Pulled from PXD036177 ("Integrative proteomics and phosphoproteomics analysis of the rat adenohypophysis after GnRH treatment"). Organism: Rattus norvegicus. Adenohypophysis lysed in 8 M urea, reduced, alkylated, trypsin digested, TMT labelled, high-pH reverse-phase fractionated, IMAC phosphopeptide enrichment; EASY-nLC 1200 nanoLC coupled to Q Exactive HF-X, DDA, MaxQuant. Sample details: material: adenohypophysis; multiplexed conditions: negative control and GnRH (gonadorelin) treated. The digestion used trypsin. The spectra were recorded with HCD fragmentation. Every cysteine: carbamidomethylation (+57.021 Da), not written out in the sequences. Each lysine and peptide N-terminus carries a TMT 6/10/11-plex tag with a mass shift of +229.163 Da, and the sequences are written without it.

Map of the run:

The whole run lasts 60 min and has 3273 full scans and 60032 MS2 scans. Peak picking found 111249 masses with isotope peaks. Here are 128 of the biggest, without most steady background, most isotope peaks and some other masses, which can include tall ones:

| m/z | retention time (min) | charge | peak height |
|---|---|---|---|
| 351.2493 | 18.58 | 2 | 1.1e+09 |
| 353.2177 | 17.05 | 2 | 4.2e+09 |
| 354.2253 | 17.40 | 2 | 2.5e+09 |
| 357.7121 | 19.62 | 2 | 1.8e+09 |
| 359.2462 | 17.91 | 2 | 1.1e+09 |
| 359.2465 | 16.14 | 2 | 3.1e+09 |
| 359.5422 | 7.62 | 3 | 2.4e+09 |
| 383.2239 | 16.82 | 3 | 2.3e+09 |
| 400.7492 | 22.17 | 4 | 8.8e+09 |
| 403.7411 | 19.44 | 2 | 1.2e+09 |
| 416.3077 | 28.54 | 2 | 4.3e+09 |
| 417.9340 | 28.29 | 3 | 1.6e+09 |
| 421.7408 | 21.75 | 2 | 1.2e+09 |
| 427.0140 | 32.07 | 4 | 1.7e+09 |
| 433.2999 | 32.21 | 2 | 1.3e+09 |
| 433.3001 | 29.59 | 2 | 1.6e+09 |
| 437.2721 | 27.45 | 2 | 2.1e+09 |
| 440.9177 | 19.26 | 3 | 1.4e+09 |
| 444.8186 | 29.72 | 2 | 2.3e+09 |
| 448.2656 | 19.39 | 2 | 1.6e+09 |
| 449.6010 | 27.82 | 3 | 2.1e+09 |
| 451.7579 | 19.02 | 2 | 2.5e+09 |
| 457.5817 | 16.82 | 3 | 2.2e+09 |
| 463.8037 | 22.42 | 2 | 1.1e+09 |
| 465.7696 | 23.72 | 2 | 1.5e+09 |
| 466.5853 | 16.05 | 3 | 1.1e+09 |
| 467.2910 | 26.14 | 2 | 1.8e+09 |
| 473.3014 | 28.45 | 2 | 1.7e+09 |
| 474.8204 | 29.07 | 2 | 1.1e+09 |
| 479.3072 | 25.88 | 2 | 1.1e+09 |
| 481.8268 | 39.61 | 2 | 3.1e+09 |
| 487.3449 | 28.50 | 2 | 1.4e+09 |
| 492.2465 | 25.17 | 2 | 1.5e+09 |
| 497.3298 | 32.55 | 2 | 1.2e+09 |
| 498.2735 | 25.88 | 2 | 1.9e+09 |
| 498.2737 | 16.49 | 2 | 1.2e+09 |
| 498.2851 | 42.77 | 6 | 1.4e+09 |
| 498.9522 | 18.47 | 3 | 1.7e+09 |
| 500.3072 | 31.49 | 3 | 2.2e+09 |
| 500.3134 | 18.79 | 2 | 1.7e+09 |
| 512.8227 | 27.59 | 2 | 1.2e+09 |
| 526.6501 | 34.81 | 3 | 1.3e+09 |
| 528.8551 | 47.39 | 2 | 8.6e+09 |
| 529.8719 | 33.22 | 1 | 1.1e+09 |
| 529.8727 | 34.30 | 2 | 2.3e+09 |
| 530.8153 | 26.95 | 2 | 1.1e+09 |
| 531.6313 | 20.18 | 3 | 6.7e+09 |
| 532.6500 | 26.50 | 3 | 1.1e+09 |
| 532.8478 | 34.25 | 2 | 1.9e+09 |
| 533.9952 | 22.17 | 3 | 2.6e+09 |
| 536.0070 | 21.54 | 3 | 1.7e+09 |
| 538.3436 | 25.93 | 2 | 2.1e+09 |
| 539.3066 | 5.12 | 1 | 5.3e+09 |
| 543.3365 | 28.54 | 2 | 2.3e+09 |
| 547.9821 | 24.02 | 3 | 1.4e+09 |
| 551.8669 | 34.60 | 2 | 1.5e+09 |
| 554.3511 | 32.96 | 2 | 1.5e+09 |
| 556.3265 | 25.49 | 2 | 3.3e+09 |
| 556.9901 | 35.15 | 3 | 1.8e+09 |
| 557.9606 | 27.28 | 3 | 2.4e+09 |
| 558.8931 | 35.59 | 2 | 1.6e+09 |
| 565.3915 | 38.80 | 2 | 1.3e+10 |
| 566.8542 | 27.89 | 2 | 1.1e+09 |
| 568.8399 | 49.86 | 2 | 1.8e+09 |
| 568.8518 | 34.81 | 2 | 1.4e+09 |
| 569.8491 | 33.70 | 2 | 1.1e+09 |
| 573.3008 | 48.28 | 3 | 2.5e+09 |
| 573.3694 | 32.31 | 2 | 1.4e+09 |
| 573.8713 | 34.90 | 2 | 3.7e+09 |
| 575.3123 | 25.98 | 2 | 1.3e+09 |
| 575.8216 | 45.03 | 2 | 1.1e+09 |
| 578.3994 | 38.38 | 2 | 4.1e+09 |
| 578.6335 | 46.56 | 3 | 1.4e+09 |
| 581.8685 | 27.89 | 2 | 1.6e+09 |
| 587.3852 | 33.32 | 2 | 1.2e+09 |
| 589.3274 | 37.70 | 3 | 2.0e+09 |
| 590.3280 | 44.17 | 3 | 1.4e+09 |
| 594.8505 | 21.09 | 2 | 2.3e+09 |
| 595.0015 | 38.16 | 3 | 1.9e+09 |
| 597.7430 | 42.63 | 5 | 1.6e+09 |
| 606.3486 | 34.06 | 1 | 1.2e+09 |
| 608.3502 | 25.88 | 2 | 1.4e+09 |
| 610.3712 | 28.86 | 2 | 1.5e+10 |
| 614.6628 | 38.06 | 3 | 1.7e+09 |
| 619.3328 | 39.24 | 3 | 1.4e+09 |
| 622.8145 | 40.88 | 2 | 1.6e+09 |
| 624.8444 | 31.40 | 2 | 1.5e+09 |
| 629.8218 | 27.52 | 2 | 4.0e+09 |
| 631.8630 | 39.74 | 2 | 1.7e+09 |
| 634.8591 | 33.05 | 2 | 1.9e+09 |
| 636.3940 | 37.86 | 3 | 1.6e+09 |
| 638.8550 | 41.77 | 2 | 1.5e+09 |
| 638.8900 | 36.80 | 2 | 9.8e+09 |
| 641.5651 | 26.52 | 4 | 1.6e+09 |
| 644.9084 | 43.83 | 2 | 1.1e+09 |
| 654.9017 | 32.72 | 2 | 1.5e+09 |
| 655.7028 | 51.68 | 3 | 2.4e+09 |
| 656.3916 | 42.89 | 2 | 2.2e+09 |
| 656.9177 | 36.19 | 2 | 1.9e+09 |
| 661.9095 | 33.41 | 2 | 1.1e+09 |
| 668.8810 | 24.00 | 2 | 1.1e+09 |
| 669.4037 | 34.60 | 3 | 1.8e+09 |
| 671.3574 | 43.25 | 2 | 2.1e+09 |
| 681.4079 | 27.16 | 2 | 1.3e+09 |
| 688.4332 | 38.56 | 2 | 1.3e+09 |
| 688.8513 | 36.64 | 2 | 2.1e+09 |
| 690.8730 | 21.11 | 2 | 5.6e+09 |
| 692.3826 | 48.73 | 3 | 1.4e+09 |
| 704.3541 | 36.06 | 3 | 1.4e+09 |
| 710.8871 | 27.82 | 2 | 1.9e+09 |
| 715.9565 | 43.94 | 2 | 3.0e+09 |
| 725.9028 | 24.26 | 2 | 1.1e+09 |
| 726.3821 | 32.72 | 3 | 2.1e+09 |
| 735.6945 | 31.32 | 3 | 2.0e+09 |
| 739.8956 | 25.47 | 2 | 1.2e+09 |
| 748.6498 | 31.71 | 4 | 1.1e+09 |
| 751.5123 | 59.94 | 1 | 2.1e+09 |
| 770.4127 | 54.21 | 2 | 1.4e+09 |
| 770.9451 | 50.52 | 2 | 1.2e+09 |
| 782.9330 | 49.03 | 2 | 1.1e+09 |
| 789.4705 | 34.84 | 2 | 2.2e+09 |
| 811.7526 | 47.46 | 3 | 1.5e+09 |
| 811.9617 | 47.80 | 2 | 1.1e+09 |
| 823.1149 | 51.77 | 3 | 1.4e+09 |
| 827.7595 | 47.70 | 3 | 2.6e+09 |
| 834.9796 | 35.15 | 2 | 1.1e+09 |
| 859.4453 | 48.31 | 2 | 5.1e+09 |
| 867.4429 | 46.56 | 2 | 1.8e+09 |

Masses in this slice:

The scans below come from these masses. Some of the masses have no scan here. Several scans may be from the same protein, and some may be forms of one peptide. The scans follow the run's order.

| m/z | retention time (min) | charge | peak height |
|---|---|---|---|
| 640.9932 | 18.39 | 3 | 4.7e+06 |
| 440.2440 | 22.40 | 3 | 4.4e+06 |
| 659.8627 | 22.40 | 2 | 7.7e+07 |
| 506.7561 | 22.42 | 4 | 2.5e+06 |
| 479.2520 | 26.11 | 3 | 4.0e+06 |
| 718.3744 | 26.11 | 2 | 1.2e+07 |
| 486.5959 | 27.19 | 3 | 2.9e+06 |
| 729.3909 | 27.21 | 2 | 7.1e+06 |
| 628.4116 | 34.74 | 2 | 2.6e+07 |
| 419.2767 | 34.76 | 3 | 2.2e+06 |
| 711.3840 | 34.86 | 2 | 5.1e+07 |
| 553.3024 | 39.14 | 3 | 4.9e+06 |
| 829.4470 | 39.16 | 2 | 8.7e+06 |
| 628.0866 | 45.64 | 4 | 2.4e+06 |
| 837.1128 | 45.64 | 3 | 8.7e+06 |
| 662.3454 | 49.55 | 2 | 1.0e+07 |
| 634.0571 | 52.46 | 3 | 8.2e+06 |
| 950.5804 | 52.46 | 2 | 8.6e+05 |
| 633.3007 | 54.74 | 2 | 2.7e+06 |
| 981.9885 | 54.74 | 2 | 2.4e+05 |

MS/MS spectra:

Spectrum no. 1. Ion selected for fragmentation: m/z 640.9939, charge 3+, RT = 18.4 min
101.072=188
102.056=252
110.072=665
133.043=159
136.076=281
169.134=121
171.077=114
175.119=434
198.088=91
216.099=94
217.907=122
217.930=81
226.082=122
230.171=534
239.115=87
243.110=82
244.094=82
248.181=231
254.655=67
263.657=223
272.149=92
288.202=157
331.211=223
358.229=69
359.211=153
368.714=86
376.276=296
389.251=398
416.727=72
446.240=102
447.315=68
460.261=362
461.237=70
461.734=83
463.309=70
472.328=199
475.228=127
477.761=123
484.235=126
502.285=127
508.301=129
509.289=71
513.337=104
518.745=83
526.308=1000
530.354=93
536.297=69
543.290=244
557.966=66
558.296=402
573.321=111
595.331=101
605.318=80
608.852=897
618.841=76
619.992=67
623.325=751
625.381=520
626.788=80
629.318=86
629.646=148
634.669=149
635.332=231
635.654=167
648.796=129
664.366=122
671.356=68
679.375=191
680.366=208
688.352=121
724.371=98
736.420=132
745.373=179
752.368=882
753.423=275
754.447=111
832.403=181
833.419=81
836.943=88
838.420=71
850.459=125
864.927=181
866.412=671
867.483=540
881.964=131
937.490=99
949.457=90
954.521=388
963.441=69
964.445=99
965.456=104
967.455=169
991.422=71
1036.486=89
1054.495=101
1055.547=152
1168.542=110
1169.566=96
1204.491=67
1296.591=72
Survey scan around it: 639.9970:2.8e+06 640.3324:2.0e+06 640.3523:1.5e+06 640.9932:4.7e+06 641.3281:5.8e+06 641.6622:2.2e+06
Peak identities: 175.119 y1, 288.202 y2, 389.251 y3, 526.308 y4, 263.657 y4++, 625.381 y5, 753.423 y6, 867.483 y7, 954.521 y8, 477.761 y8++, 1055.547 y9, 359.211 b1, 460.261 b2, 623.325 b3, 752.368 b4, 866.412 b5, 967.455 b6, 1054.495 b7, 1168.542 b8, 1296.591 b9, 508.301 y4-H2O, 509.289 y4-NH3, 254.655 y4-H2O++, 736.420 y6-NH3, 368.714 y6-NH3++, 850.459 y7-NH3, 937.490 y8-NH3, 605.318 b3-H2O, 949.457 b6-H2O, 1036.486 b7-H2O, 864.927 b13-H2O++, 595.331 a3, 724.371 a4, 838.420 a5, 198.088 int(NT-H2O), 216.099 int(NT), 226.082 int(EN-H2O), 239.115 int(HT), 243.110 int(NQ), 244.094 int(EN), 101.072 imm(Q), 102.056 imm(E), 110.072 imm(H), 136.076 imm(Y), 230.171 whole tag
Sequences that fit:
1. ETYENTSNQVHTLR (99%)

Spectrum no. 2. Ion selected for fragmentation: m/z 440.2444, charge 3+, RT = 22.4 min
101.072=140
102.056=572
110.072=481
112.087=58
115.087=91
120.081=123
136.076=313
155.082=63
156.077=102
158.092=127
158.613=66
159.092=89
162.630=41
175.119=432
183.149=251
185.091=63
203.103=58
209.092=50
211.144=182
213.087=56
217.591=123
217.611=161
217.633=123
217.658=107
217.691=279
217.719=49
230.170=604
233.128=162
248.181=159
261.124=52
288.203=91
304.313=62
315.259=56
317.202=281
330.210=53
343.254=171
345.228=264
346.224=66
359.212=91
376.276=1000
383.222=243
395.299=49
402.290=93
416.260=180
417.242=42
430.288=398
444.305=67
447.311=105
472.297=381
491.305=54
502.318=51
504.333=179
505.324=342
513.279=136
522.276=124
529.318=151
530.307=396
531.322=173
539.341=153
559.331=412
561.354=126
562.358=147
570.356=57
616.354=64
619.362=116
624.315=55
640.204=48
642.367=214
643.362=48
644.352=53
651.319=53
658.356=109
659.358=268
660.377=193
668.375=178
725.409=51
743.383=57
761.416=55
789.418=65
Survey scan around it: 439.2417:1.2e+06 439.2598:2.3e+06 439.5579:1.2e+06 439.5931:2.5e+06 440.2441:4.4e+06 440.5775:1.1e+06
Peak identities: 175.119 y1, 288.203 y2, 345.228 y3, 416.260 y4, 530.307 y5, 659.358 y6, 317.202 b1, 430.288 b2, 559.331 b3, 660.377 b4, 789.418 b5, 158.092 y1-NH3, 513.279 y5-NH3, 642.367 b4-H2O, 402.290 a2, 102.056 imm(E), 112.087 imm(R-NH3), 230.170 whole tag
Sequences that fit:
1. SLETENAGLR (99%)

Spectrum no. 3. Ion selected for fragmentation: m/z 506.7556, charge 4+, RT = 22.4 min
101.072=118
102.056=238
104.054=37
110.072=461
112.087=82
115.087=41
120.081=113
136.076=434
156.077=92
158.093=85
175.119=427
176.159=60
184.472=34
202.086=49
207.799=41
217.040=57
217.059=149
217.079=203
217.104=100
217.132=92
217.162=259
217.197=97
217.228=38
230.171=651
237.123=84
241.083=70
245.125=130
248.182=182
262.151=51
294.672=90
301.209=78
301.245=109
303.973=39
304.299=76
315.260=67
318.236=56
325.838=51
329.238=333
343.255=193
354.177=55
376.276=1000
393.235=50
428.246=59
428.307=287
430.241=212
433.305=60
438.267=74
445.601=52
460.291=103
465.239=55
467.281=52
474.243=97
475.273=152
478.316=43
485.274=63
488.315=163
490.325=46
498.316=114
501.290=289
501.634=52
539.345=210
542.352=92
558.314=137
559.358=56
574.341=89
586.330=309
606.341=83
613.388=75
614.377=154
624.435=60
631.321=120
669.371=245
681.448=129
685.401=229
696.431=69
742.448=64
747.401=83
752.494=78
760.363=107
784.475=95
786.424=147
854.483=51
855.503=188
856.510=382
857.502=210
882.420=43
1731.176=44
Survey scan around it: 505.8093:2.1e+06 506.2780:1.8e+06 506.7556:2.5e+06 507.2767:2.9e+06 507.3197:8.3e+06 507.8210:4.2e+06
Peak identities: nothing assigned
Sequences that fit: unidentified

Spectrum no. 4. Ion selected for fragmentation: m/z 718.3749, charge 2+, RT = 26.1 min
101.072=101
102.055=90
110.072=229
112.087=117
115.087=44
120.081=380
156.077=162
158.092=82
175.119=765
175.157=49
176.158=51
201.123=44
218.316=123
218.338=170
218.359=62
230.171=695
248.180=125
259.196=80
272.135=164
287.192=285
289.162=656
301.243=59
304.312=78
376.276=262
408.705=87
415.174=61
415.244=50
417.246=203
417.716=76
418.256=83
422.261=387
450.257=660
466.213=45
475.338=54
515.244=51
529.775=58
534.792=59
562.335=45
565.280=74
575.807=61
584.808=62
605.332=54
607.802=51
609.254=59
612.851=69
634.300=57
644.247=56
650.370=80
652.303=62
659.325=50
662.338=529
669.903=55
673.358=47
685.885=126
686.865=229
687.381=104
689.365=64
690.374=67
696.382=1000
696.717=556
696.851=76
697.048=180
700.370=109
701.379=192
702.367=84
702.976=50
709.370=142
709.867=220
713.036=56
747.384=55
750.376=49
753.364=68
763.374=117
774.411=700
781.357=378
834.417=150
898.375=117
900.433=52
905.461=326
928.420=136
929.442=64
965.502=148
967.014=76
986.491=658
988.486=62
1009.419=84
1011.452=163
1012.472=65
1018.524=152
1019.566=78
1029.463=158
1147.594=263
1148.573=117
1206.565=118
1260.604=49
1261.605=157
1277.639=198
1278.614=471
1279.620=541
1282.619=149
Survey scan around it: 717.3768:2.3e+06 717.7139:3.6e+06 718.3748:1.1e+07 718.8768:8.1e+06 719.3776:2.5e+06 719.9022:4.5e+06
Peak identities: 175.119 y1, 289.162 y2, 673.358 y6, 774.411 y7, 986.491 y9, 287.192 b1, 450.257 b2, 662.338 b4, 763.374 b5, 834.417 b6, 905.461 b7, 1018.524 b8, 1147.594 b9, 1261.605 b10, 158.092 y1-NH3, 272.135 y2-NH3, 259.196 a1, 422.261 a2, 709.370 parent-H2O++, 709.867 parent-NH3++, 102.055 imm(E), 112.087 imm(R-NH3), 230.171 whole tag
Sequences that fit:
1. GYPDTAALENR (99%)

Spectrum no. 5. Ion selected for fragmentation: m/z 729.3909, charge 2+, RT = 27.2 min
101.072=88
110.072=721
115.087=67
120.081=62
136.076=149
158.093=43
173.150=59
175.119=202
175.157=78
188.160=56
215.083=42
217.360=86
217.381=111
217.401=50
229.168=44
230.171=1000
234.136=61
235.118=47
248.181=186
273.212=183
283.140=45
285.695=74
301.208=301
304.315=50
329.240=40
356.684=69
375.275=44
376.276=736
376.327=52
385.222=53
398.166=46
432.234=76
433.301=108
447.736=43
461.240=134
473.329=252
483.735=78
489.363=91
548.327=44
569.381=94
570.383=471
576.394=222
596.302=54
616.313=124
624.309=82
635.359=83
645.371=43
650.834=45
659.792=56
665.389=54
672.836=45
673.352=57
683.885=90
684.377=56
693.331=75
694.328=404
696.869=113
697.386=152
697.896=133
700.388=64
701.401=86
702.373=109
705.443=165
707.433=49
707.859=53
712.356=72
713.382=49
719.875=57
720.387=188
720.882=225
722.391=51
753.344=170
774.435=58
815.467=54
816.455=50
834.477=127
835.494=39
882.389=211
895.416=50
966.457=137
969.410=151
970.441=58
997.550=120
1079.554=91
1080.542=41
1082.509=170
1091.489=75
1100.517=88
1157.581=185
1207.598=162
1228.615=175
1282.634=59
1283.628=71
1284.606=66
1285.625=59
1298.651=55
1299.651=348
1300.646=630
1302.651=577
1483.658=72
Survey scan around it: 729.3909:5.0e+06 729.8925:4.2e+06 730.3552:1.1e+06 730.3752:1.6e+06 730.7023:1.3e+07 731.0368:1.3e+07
Peak identities: 376.276 y1, 489.363 y2, 576.394 y3, 705.443 y4, 834.477 y5, 997.550 y6, 1157.581 y7, 301.208 b1, 461.240 b2, 624.309 b3, 753.344 b4, 882.389 b5, 969.410 b6, 1082.509 b7, 816.455 y5-H2O, 273.212 a1, 596.302 a3, 720.387 parent-H2O++, 720.882 parent-NH3++, 136.076 imm(Y), 230.171 whole tag
Sequences that fit:
1. ACYEESLK (99%)

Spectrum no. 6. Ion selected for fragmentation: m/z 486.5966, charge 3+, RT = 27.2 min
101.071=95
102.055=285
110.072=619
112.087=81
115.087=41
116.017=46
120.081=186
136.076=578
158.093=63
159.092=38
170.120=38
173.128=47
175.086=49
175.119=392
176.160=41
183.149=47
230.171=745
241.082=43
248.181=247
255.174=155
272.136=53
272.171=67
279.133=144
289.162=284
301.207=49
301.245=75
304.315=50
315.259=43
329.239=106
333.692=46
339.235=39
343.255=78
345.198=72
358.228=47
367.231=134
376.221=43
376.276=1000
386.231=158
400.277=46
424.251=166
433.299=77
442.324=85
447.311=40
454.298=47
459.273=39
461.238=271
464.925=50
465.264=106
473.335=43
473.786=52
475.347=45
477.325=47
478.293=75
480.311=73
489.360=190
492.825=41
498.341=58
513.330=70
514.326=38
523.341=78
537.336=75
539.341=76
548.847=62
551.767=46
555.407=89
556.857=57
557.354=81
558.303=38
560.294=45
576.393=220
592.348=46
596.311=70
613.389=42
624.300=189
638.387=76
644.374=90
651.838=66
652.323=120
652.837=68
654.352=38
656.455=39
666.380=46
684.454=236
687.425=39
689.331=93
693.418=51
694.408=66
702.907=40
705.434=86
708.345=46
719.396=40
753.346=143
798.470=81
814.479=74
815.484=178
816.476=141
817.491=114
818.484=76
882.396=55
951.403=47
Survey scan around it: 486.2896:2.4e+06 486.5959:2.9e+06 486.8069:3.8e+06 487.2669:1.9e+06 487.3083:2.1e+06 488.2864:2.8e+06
The same neutral mass as scan 5, in a different charge state and at about the same time. The peaks in common include that scan's b2, b3, b4, b5, y1, y2, y3 and y4.
Peak identities: 376.276 y1, 489.360 y2, 576.393 y3, 705.434 y4, 301.207 b1, 461.238 b2, 624.300 b3, 753.346 b4, 882.396 b5, 687.425 y4-H2O, 816.476 y5-H2O, 951.403 b6-H2O, 596.311 a3, 102.055 imm(E), 136.076 imm(Y), 230.171 whole tag
Sequences that fit:
1. ACYEESLK (99%)

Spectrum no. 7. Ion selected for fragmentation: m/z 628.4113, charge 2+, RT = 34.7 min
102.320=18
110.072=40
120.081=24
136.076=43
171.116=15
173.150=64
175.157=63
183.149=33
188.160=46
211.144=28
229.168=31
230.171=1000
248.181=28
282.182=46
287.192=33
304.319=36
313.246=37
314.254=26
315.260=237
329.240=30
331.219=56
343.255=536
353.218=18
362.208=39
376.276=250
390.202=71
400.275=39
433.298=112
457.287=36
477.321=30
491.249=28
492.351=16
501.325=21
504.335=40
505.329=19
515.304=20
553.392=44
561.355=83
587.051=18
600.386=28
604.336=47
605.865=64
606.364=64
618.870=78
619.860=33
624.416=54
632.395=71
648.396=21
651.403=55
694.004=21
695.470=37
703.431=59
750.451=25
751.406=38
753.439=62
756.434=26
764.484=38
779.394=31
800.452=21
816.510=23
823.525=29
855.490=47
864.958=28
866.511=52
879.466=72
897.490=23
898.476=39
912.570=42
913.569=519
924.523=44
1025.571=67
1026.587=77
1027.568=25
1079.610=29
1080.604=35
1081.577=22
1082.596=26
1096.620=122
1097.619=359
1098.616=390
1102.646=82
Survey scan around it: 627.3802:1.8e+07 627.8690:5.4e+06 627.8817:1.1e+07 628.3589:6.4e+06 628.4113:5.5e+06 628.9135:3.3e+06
Peak identities: 376.276 y1, 433.298 y2, 561.355 y3, 632.395 y4, 703.431 y5, 816.510 y6, 913.569 y7, 457.287 y7++, 343.255 b1, 553.392 b3, 695.470 b5, 823.525 b6, 315.260 a1, 282.182 int(PLA), 353.218 int(PLAA), 230.171 whole tag
Sequences that fit:
1. LPLAAQGK (99%)

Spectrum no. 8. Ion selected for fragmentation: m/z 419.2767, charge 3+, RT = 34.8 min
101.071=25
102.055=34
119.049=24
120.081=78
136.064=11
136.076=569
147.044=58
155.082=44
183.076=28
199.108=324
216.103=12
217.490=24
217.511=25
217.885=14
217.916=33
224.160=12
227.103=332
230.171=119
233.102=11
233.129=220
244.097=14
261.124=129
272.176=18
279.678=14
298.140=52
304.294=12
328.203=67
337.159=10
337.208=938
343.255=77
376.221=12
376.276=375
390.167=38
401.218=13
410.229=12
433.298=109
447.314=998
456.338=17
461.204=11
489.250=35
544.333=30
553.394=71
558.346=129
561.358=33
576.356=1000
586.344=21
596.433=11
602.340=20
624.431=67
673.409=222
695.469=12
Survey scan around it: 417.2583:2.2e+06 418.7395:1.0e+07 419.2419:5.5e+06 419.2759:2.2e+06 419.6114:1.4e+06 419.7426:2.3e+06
The same neutral mass as scan 7, in a different charge state and at about the same time. Recurring here: scan 7's b1, b3, b5, y1, y2 and y3.
Peak identities: 376.276 y1, 433.298 y2, 561.358 y3, 343.255 b1, 553.394 b3, 624.431 b4, 695.469 b5, 544.333 y3-NH3, 596.433 a4, 101.071 imm(Q), 230.171 whole tag
Sequences that fit:
1. LPLAAQGK (90%)

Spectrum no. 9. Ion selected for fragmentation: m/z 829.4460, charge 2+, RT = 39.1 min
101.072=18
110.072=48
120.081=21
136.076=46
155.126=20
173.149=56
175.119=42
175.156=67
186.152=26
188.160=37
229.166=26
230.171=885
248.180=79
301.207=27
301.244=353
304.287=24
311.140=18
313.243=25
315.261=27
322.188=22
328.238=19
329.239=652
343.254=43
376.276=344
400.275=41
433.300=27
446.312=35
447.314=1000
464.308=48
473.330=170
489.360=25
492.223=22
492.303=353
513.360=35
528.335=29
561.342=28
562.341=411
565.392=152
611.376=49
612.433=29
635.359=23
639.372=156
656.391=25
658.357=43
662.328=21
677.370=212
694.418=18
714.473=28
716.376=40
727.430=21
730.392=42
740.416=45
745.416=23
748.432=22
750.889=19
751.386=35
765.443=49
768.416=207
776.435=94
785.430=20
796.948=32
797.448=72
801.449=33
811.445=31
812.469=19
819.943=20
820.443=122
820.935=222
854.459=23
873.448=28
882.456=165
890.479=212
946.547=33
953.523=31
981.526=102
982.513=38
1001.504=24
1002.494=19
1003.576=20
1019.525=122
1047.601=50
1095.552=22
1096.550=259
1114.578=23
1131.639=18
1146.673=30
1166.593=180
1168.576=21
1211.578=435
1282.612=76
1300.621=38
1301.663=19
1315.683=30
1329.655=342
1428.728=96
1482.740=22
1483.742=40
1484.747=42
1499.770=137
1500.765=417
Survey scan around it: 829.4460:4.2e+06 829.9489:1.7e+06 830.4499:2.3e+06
Peak identities: 376.276 y1, 447.314 y2, 562.341 y3, 677.370 y4, 776.435 y5, 890.479 y6, 1019.525 y7, 1166.593 y8, 1329.655 y9, 329.239 b1, 492.303 b2, 639.372 b3, 768.416 b4, 882.456 b5, 981.526 b6, 1096.550 b7, 1211.578 b8, 1282.612 b9, 873.448 y6-NH3, 1001.504 y7-H2O, 1002.494 y7-NH3, 301.244 a1, 464.308 a2, 611.376 a3, 740.416 a4, 854.459 a5, 820.443 parent-H2O++, 820.935 parent-NH3++, 311.140 int(YF), 120.081 imm(F), 136.076 imm(Y), 230.171 whole tag
Sequences that fit:
1. VYFENVDDAK (99%)

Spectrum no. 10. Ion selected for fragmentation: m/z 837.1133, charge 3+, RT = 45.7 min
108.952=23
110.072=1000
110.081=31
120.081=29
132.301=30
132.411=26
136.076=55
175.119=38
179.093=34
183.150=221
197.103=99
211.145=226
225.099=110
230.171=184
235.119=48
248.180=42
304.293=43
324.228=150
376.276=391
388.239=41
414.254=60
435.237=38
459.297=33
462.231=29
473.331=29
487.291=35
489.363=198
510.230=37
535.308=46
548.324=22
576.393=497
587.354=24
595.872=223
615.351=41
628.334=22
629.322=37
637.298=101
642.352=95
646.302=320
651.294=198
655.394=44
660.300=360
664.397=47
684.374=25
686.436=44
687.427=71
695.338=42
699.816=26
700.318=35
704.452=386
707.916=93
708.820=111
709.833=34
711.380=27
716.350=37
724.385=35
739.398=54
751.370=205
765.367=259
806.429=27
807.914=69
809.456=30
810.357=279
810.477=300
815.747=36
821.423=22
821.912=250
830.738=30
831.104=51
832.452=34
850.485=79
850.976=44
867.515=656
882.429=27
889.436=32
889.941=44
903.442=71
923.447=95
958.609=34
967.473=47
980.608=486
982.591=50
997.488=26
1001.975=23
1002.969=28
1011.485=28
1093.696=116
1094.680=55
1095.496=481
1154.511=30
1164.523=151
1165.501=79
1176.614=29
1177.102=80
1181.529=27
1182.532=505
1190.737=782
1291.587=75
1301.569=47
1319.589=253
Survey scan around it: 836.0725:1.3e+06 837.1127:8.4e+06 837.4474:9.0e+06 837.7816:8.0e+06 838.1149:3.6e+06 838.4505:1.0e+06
Peak identities: 376.276 y1, 489.363 y2, 576.393 y3, 704.452 y4, 867.515 y5, 980.608 y6, 1190.737 y8, 595.872 y8++, 664.397 y9++, 707.916 y10++, 850.485 y13++, 388.239 b2, 535.308 b3, 695.338 b4, 923.447 b6, 1095.496 b8, 1182.532 b9, 1319.589 b10, 660.300 b10++, 708.820 b11++, 765.367 b12++, 821.912 b13++, 903.442 b14++, 967.473 b15++, 686.436 y4-H2O, 687.427 y4-NH3, 587.354 y8-NH3++, 655.394 y9-H2O++, 1164.523 b9-H2O, 1301.569 b10-H2O, 651.294 b10-H2O++, 699.816 b11-H2O++, 1001.975 b16-H2O++, 831.104 parent-H2O+++, 183.150 int(PI-CO), 197.103 int(SH-CO), 211.145 int(PI), 225.099 int(SH), 235.119 int(HP), 324.228 int(PIL), 435.237 int(SHPI), 487.291 int(PILY), 615.351 int(PILYQ), 110.072 imm(H), 120.081 imm(F), 136.076 imm(Y), 230.171 whole tag, 700.318 b11-H2O++ M+1
Sequences that fit:
1. GTFCDLGDSHPILYQSLK (99%)

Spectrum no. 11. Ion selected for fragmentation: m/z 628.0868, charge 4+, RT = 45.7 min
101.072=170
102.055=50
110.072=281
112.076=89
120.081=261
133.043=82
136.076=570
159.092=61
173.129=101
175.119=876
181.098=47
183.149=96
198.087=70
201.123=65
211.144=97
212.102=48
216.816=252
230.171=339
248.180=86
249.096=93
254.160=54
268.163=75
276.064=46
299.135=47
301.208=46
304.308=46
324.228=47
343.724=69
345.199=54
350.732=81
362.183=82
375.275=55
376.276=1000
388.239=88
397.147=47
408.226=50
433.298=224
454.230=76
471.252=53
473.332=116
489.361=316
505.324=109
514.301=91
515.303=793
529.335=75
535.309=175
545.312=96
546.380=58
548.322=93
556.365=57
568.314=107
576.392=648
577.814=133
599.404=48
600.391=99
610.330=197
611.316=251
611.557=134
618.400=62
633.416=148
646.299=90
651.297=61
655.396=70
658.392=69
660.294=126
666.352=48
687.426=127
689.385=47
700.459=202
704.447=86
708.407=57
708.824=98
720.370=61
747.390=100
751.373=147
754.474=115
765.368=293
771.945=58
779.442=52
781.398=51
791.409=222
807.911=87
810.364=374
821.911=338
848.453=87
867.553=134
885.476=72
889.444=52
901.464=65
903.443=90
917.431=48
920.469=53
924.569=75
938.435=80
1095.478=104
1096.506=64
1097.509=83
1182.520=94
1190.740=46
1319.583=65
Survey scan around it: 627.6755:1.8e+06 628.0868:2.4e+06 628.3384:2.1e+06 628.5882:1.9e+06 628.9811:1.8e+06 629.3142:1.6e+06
The same neutral mass as scan 10, at another charge and at about the same time. The peaks in common include that scan's b12++, b13++, b14++, y1, y2, y3, y4 and y8.
Peak identities: 376.276 y1, 489.361 y2, 576.392 y3, 704.447 y4, 1190.740 y8, 388.239 b2, 535.309 b3, 810.364 b5, 1095.478 b8, 1182.520 b9, 1319.583 b10, 660.294 b10++, 708.824 b11++, 765.368 b12++, 821.911 b13++, 903.443 b14++, 687.426 y4-NH3, 343.724 y4-H2O++, 655.396 y9-H2O++, 651.297 b10-H2O++, 324.228 int(PIL), 397.147 int(GDSH), 101.072 imm(Q), 110.072 imm(H), 120.081 imm(F), 133.043 imm(C(cam)), 136.076 imm(Y), 230.171 whole tag
Sequences that fit:
1. GTFCDLGDSHPILYQSLK (99%)

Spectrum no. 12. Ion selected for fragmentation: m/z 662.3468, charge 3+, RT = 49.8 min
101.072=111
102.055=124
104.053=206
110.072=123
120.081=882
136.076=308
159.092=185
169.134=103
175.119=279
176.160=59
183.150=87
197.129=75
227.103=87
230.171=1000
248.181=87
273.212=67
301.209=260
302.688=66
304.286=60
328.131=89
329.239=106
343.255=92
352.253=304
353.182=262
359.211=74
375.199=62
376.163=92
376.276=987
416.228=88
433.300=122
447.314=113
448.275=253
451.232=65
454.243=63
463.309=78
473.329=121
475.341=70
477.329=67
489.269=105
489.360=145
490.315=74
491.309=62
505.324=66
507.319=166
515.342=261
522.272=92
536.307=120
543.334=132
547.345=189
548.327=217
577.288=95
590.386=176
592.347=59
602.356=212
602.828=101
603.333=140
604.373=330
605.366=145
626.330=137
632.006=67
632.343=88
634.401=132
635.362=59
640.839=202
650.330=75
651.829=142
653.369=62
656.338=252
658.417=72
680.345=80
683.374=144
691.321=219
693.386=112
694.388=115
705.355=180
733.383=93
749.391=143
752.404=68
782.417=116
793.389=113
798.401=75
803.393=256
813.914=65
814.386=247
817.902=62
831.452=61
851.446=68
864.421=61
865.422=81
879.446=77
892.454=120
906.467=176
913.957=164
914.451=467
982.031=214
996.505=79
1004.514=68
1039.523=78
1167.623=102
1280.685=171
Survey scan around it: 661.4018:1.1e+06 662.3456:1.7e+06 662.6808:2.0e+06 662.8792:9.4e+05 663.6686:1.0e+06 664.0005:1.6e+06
Peak identities: 376.276 y1, 507.319 y2, 302.688 y3++, 490.315 b2, 604.373 b3, 906.467 b6, 831.452 b5-H2O, 656.338 parent-NH3+++, 104.053 imm(M), 120.081 imm(F), 230.171 whole tag
Sequences that fit:
1. FINMNGLMDDPMK selected as M+1 (35%)

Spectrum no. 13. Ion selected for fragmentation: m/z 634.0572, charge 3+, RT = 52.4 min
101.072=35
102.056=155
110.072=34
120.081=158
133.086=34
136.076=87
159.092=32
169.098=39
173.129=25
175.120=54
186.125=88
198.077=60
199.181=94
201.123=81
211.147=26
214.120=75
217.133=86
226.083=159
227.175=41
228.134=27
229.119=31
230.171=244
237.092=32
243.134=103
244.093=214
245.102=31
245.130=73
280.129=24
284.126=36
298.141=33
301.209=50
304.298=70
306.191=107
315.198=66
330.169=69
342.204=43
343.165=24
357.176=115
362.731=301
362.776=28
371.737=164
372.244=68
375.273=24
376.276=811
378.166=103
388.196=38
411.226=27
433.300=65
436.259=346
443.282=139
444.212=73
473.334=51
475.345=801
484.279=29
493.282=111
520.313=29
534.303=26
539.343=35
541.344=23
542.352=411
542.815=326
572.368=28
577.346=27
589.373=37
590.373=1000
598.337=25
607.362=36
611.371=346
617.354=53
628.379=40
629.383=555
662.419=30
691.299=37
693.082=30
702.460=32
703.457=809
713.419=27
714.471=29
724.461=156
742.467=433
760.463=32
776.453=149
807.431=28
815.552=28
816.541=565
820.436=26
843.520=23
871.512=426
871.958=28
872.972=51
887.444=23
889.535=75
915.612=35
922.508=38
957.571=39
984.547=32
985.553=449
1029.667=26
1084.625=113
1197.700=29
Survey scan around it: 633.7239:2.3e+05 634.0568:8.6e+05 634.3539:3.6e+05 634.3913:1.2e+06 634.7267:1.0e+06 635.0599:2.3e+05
Peak identities: 376.276 y1, 475.345 y2, 590.373 y3, 703.457 y4, 816.541 y5, 915.612 y6, 301.209 b1, 372.244 b2, 443.282 b3, 542.352 b4, 629.383 b5, 742.467 b6, 871.512 b7, 985.553 b8, 1084.625 b9, 1197.700 b10, 611.371 b5-H2O, 724.461 b6-H2O, 714.471 a6, 843.520 a7, 628.379 parent-NH3+++, 173.129 int(SL-CO), 186.125 int(NV-CO), 199.181 int(LL-CO), 201.123 int(SL), 214.120 int(NV), 226.083 int(EN-H2O), 227.175 int(LL), 229.119 int(LD), 243.134 int(LE), 244.093 int(EN), 330.169 int(SLE), 342.204 int(LLD), 343.165 int(ENV), 357.176 int(LEN), 444.212 int(SLEN), 102.056 imm(E), 230.171 whole tag
Sequences that fit:
1. AAAVSLENVLLDVK (99%)

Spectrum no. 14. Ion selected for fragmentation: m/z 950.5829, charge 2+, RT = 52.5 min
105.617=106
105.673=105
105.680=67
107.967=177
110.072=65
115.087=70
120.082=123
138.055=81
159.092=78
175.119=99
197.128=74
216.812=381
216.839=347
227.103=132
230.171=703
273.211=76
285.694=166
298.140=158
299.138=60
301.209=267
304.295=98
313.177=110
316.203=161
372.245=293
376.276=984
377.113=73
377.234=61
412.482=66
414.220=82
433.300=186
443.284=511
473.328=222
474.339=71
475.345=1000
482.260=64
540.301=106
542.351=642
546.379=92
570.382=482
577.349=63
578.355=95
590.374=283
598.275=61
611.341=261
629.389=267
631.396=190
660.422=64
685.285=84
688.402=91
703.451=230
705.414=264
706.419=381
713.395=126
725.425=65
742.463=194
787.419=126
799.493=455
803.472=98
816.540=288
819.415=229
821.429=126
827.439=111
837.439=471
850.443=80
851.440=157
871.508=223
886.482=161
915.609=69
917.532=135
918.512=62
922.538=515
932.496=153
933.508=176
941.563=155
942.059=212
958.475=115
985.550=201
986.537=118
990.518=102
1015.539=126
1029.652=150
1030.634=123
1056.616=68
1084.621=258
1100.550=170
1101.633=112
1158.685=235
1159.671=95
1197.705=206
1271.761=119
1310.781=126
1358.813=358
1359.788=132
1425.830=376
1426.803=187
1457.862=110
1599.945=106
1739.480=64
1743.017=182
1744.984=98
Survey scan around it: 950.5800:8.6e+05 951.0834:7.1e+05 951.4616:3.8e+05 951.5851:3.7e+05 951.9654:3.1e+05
The same neutral mass as scan 13, in a different charge state and at about the same time. Recurring here: that scan's b9, b10, y1, y2, y3, y4, y5 and y6.
Peak identities: 376.276 y1, 475.345 y2, 590.374 y3, 703.451 y4, 816.540 y5, 915.609 y6, 1029.652 y7, 1158.685 y8, 1271.761 y9, 1358.813 y10, 1457.862 y11, 1599.945 y13, 301.209 b1, 372.245 b2, 443.284 b3, 542.351 b4, 629.389 b5, 742.463 b6, 871.508 b7, 985.550 b8, 1084.621 b9, 1197.705 b10, 1310.781 b11, 1425.830 b12, 273.211 a1, 941.563 parent-H2O++, 942.059 parent-NH3++, 230.171 whole tag
Sequences that fit:
1. AAAVSLENVLLDVK (99%)

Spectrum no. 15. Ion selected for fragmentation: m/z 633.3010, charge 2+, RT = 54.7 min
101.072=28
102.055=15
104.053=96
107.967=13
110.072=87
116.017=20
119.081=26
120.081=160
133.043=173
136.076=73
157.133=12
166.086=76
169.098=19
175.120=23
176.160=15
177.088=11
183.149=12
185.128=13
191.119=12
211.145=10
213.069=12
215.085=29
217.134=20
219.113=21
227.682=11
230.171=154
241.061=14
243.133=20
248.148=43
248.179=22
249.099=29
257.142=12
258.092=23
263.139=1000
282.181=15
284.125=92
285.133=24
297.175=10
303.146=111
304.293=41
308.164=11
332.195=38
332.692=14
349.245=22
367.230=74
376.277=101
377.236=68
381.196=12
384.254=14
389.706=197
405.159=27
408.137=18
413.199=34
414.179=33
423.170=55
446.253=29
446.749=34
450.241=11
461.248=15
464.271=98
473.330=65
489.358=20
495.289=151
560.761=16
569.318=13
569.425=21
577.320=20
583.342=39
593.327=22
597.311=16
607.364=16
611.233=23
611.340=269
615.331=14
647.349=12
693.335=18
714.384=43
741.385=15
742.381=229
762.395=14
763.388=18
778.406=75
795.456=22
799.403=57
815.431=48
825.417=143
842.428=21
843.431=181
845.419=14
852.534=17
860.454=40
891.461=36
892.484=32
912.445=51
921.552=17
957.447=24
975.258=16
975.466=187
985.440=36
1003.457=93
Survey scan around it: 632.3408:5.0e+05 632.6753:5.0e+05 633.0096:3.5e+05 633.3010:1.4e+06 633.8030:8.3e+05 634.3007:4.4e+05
Peak identities: 166.086 y1, 263.139 y2, 423.170 y3, 377.236 b1, 464.271 b2, 611.340 b3, 742.381 b4, 843.431 b5, 1003.457 b6, 405.159 y3-H2O, 593.327 b3-H2O, 825.417 b5-H2O, 985.440 b6-H2O, 349.245 a1, 583.342 a3, 714.384 a4, 815.431 a5, 975.466 a6, 258.092 int(CP), 104.053 imm(M), 120.081 imm(F), 133.043 imm(C(cam)), 230.171 whole tag
Sequences that fit:
1. FSFMTCPF (99%)

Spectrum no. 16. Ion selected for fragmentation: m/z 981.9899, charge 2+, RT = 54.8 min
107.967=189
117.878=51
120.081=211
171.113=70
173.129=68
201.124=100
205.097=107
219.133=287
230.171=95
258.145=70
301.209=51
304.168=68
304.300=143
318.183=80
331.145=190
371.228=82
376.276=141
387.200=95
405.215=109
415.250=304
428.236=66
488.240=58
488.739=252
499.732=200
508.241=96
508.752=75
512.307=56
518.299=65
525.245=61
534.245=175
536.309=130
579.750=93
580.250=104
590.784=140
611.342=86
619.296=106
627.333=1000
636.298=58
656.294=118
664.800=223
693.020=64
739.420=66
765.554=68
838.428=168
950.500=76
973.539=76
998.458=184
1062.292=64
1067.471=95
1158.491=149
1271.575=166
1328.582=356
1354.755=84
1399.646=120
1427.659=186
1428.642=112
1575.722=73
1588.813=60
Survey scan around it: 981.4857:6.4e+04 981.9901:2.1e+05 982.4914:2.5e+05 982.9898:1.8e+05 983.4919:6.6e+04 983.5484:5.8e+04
Peak identities: 219.133 y2, 536.309 y5, 301.209 b1, 415.250 b2, 512.307 b3, 627.333 b4, 838.428 b6, 998.458 b7, 1158.491 b8, 1271.575 b9, 1328.582 b10, 1427.659 b11, 201.124 y2-H2O, 371.228 y4-H2O, 518.299 y5-H2O, 171.113 int(LG), 205.097 int(FG), 258.145 int(GLS), 304.168 int(GVF), 318.183 int(FGL), 331.145 int(CLG), 405.215 int(FGLS), 120.081 imm(F), 230.171 whole tag
Sequences that fit:
1. ANPDPNCCLGVFGLSL (99%)

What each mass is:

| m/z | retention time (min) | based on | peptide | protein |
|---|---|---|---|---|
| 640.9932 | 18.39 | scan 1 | ETYENTSNQVHTLR | Fmnl3 |
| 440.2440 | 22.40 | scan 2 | SLETENAGLR | Lmna |
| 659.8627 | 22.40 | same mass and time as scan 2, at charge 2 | SLETENAGLR | Lmna |
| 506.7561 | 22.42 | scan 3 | unknown | - |
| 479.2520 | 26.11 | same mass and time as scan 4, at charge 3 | GYPDTAALENR | Ncor2 |
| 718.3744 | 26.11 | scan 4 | GYPDTAALENR | Ncor2 |
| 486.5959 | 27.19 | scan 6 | ACYEESLK | Ncor2 |
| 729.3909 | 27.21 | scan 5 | ACYEESLK | Ncor2 |
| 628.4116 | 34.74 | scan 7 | LPLAAQGK | Ube3a |
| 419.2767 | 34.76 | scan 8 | LPLAAQGK | Ube3a |
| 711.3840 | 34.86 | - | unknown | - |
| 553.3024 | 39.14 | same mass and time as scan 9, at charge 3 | VYFENVDDAK | Tra2b |
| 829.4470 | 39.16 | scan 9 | VYFENVDDAK | Tra2b |
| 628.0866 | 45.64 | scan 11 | GTFCDLGDSHPILYQSLK | Ube3a |
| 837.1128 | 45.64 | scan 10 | GTFCDLGDSHPILYQSLK | Ube3a |
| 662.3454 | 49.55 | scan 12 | FINMNGLMDDPMK selected as M+1 (only a guess) | Ncor2, if the peptide is right |
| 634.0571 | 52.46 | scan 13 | AAAVSLENVLLDVK | Fmnl3 |
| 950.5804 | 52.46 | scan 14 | AAAVSLENVLLDVK | Fmnl3 |
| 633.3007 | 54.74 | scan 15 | FSFMTCPF | Ube3a |
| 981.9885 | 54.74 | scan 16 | ANPDPNCCLGVFGLSL | Tra2b |

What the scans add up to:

- Scans 1, 13 and 14: 2 peptides of Formin-like 3 (Fmnl3, A0A8I6ART4). These scans cover residues 442-455 and 837-850 of its 1029 residues.
- Scans 4, 5 and 6: 2 peptides of Nuclear receptor co-repressor 2 (Ncor2, A0A0G2JU91). These scans cover residues 1512-1519 and 1683-1693 of its 2546 residues. Scan 12 may belong here too.
- Scans 7, 8, 10, 11 and 15: 3 peptides of Ubiquitin-protein ligase E3A (Ube3a, A0ABK0L068). These scans cover residues 309-316, 468-475 and 639-656 of its 868 residues.
- Scans 9 and 16: 2 peptides of Transformer-2 protein homolog beta (Tra2b, P62997). These scans cover residues 112-127 and 164-173 of its 288 residues.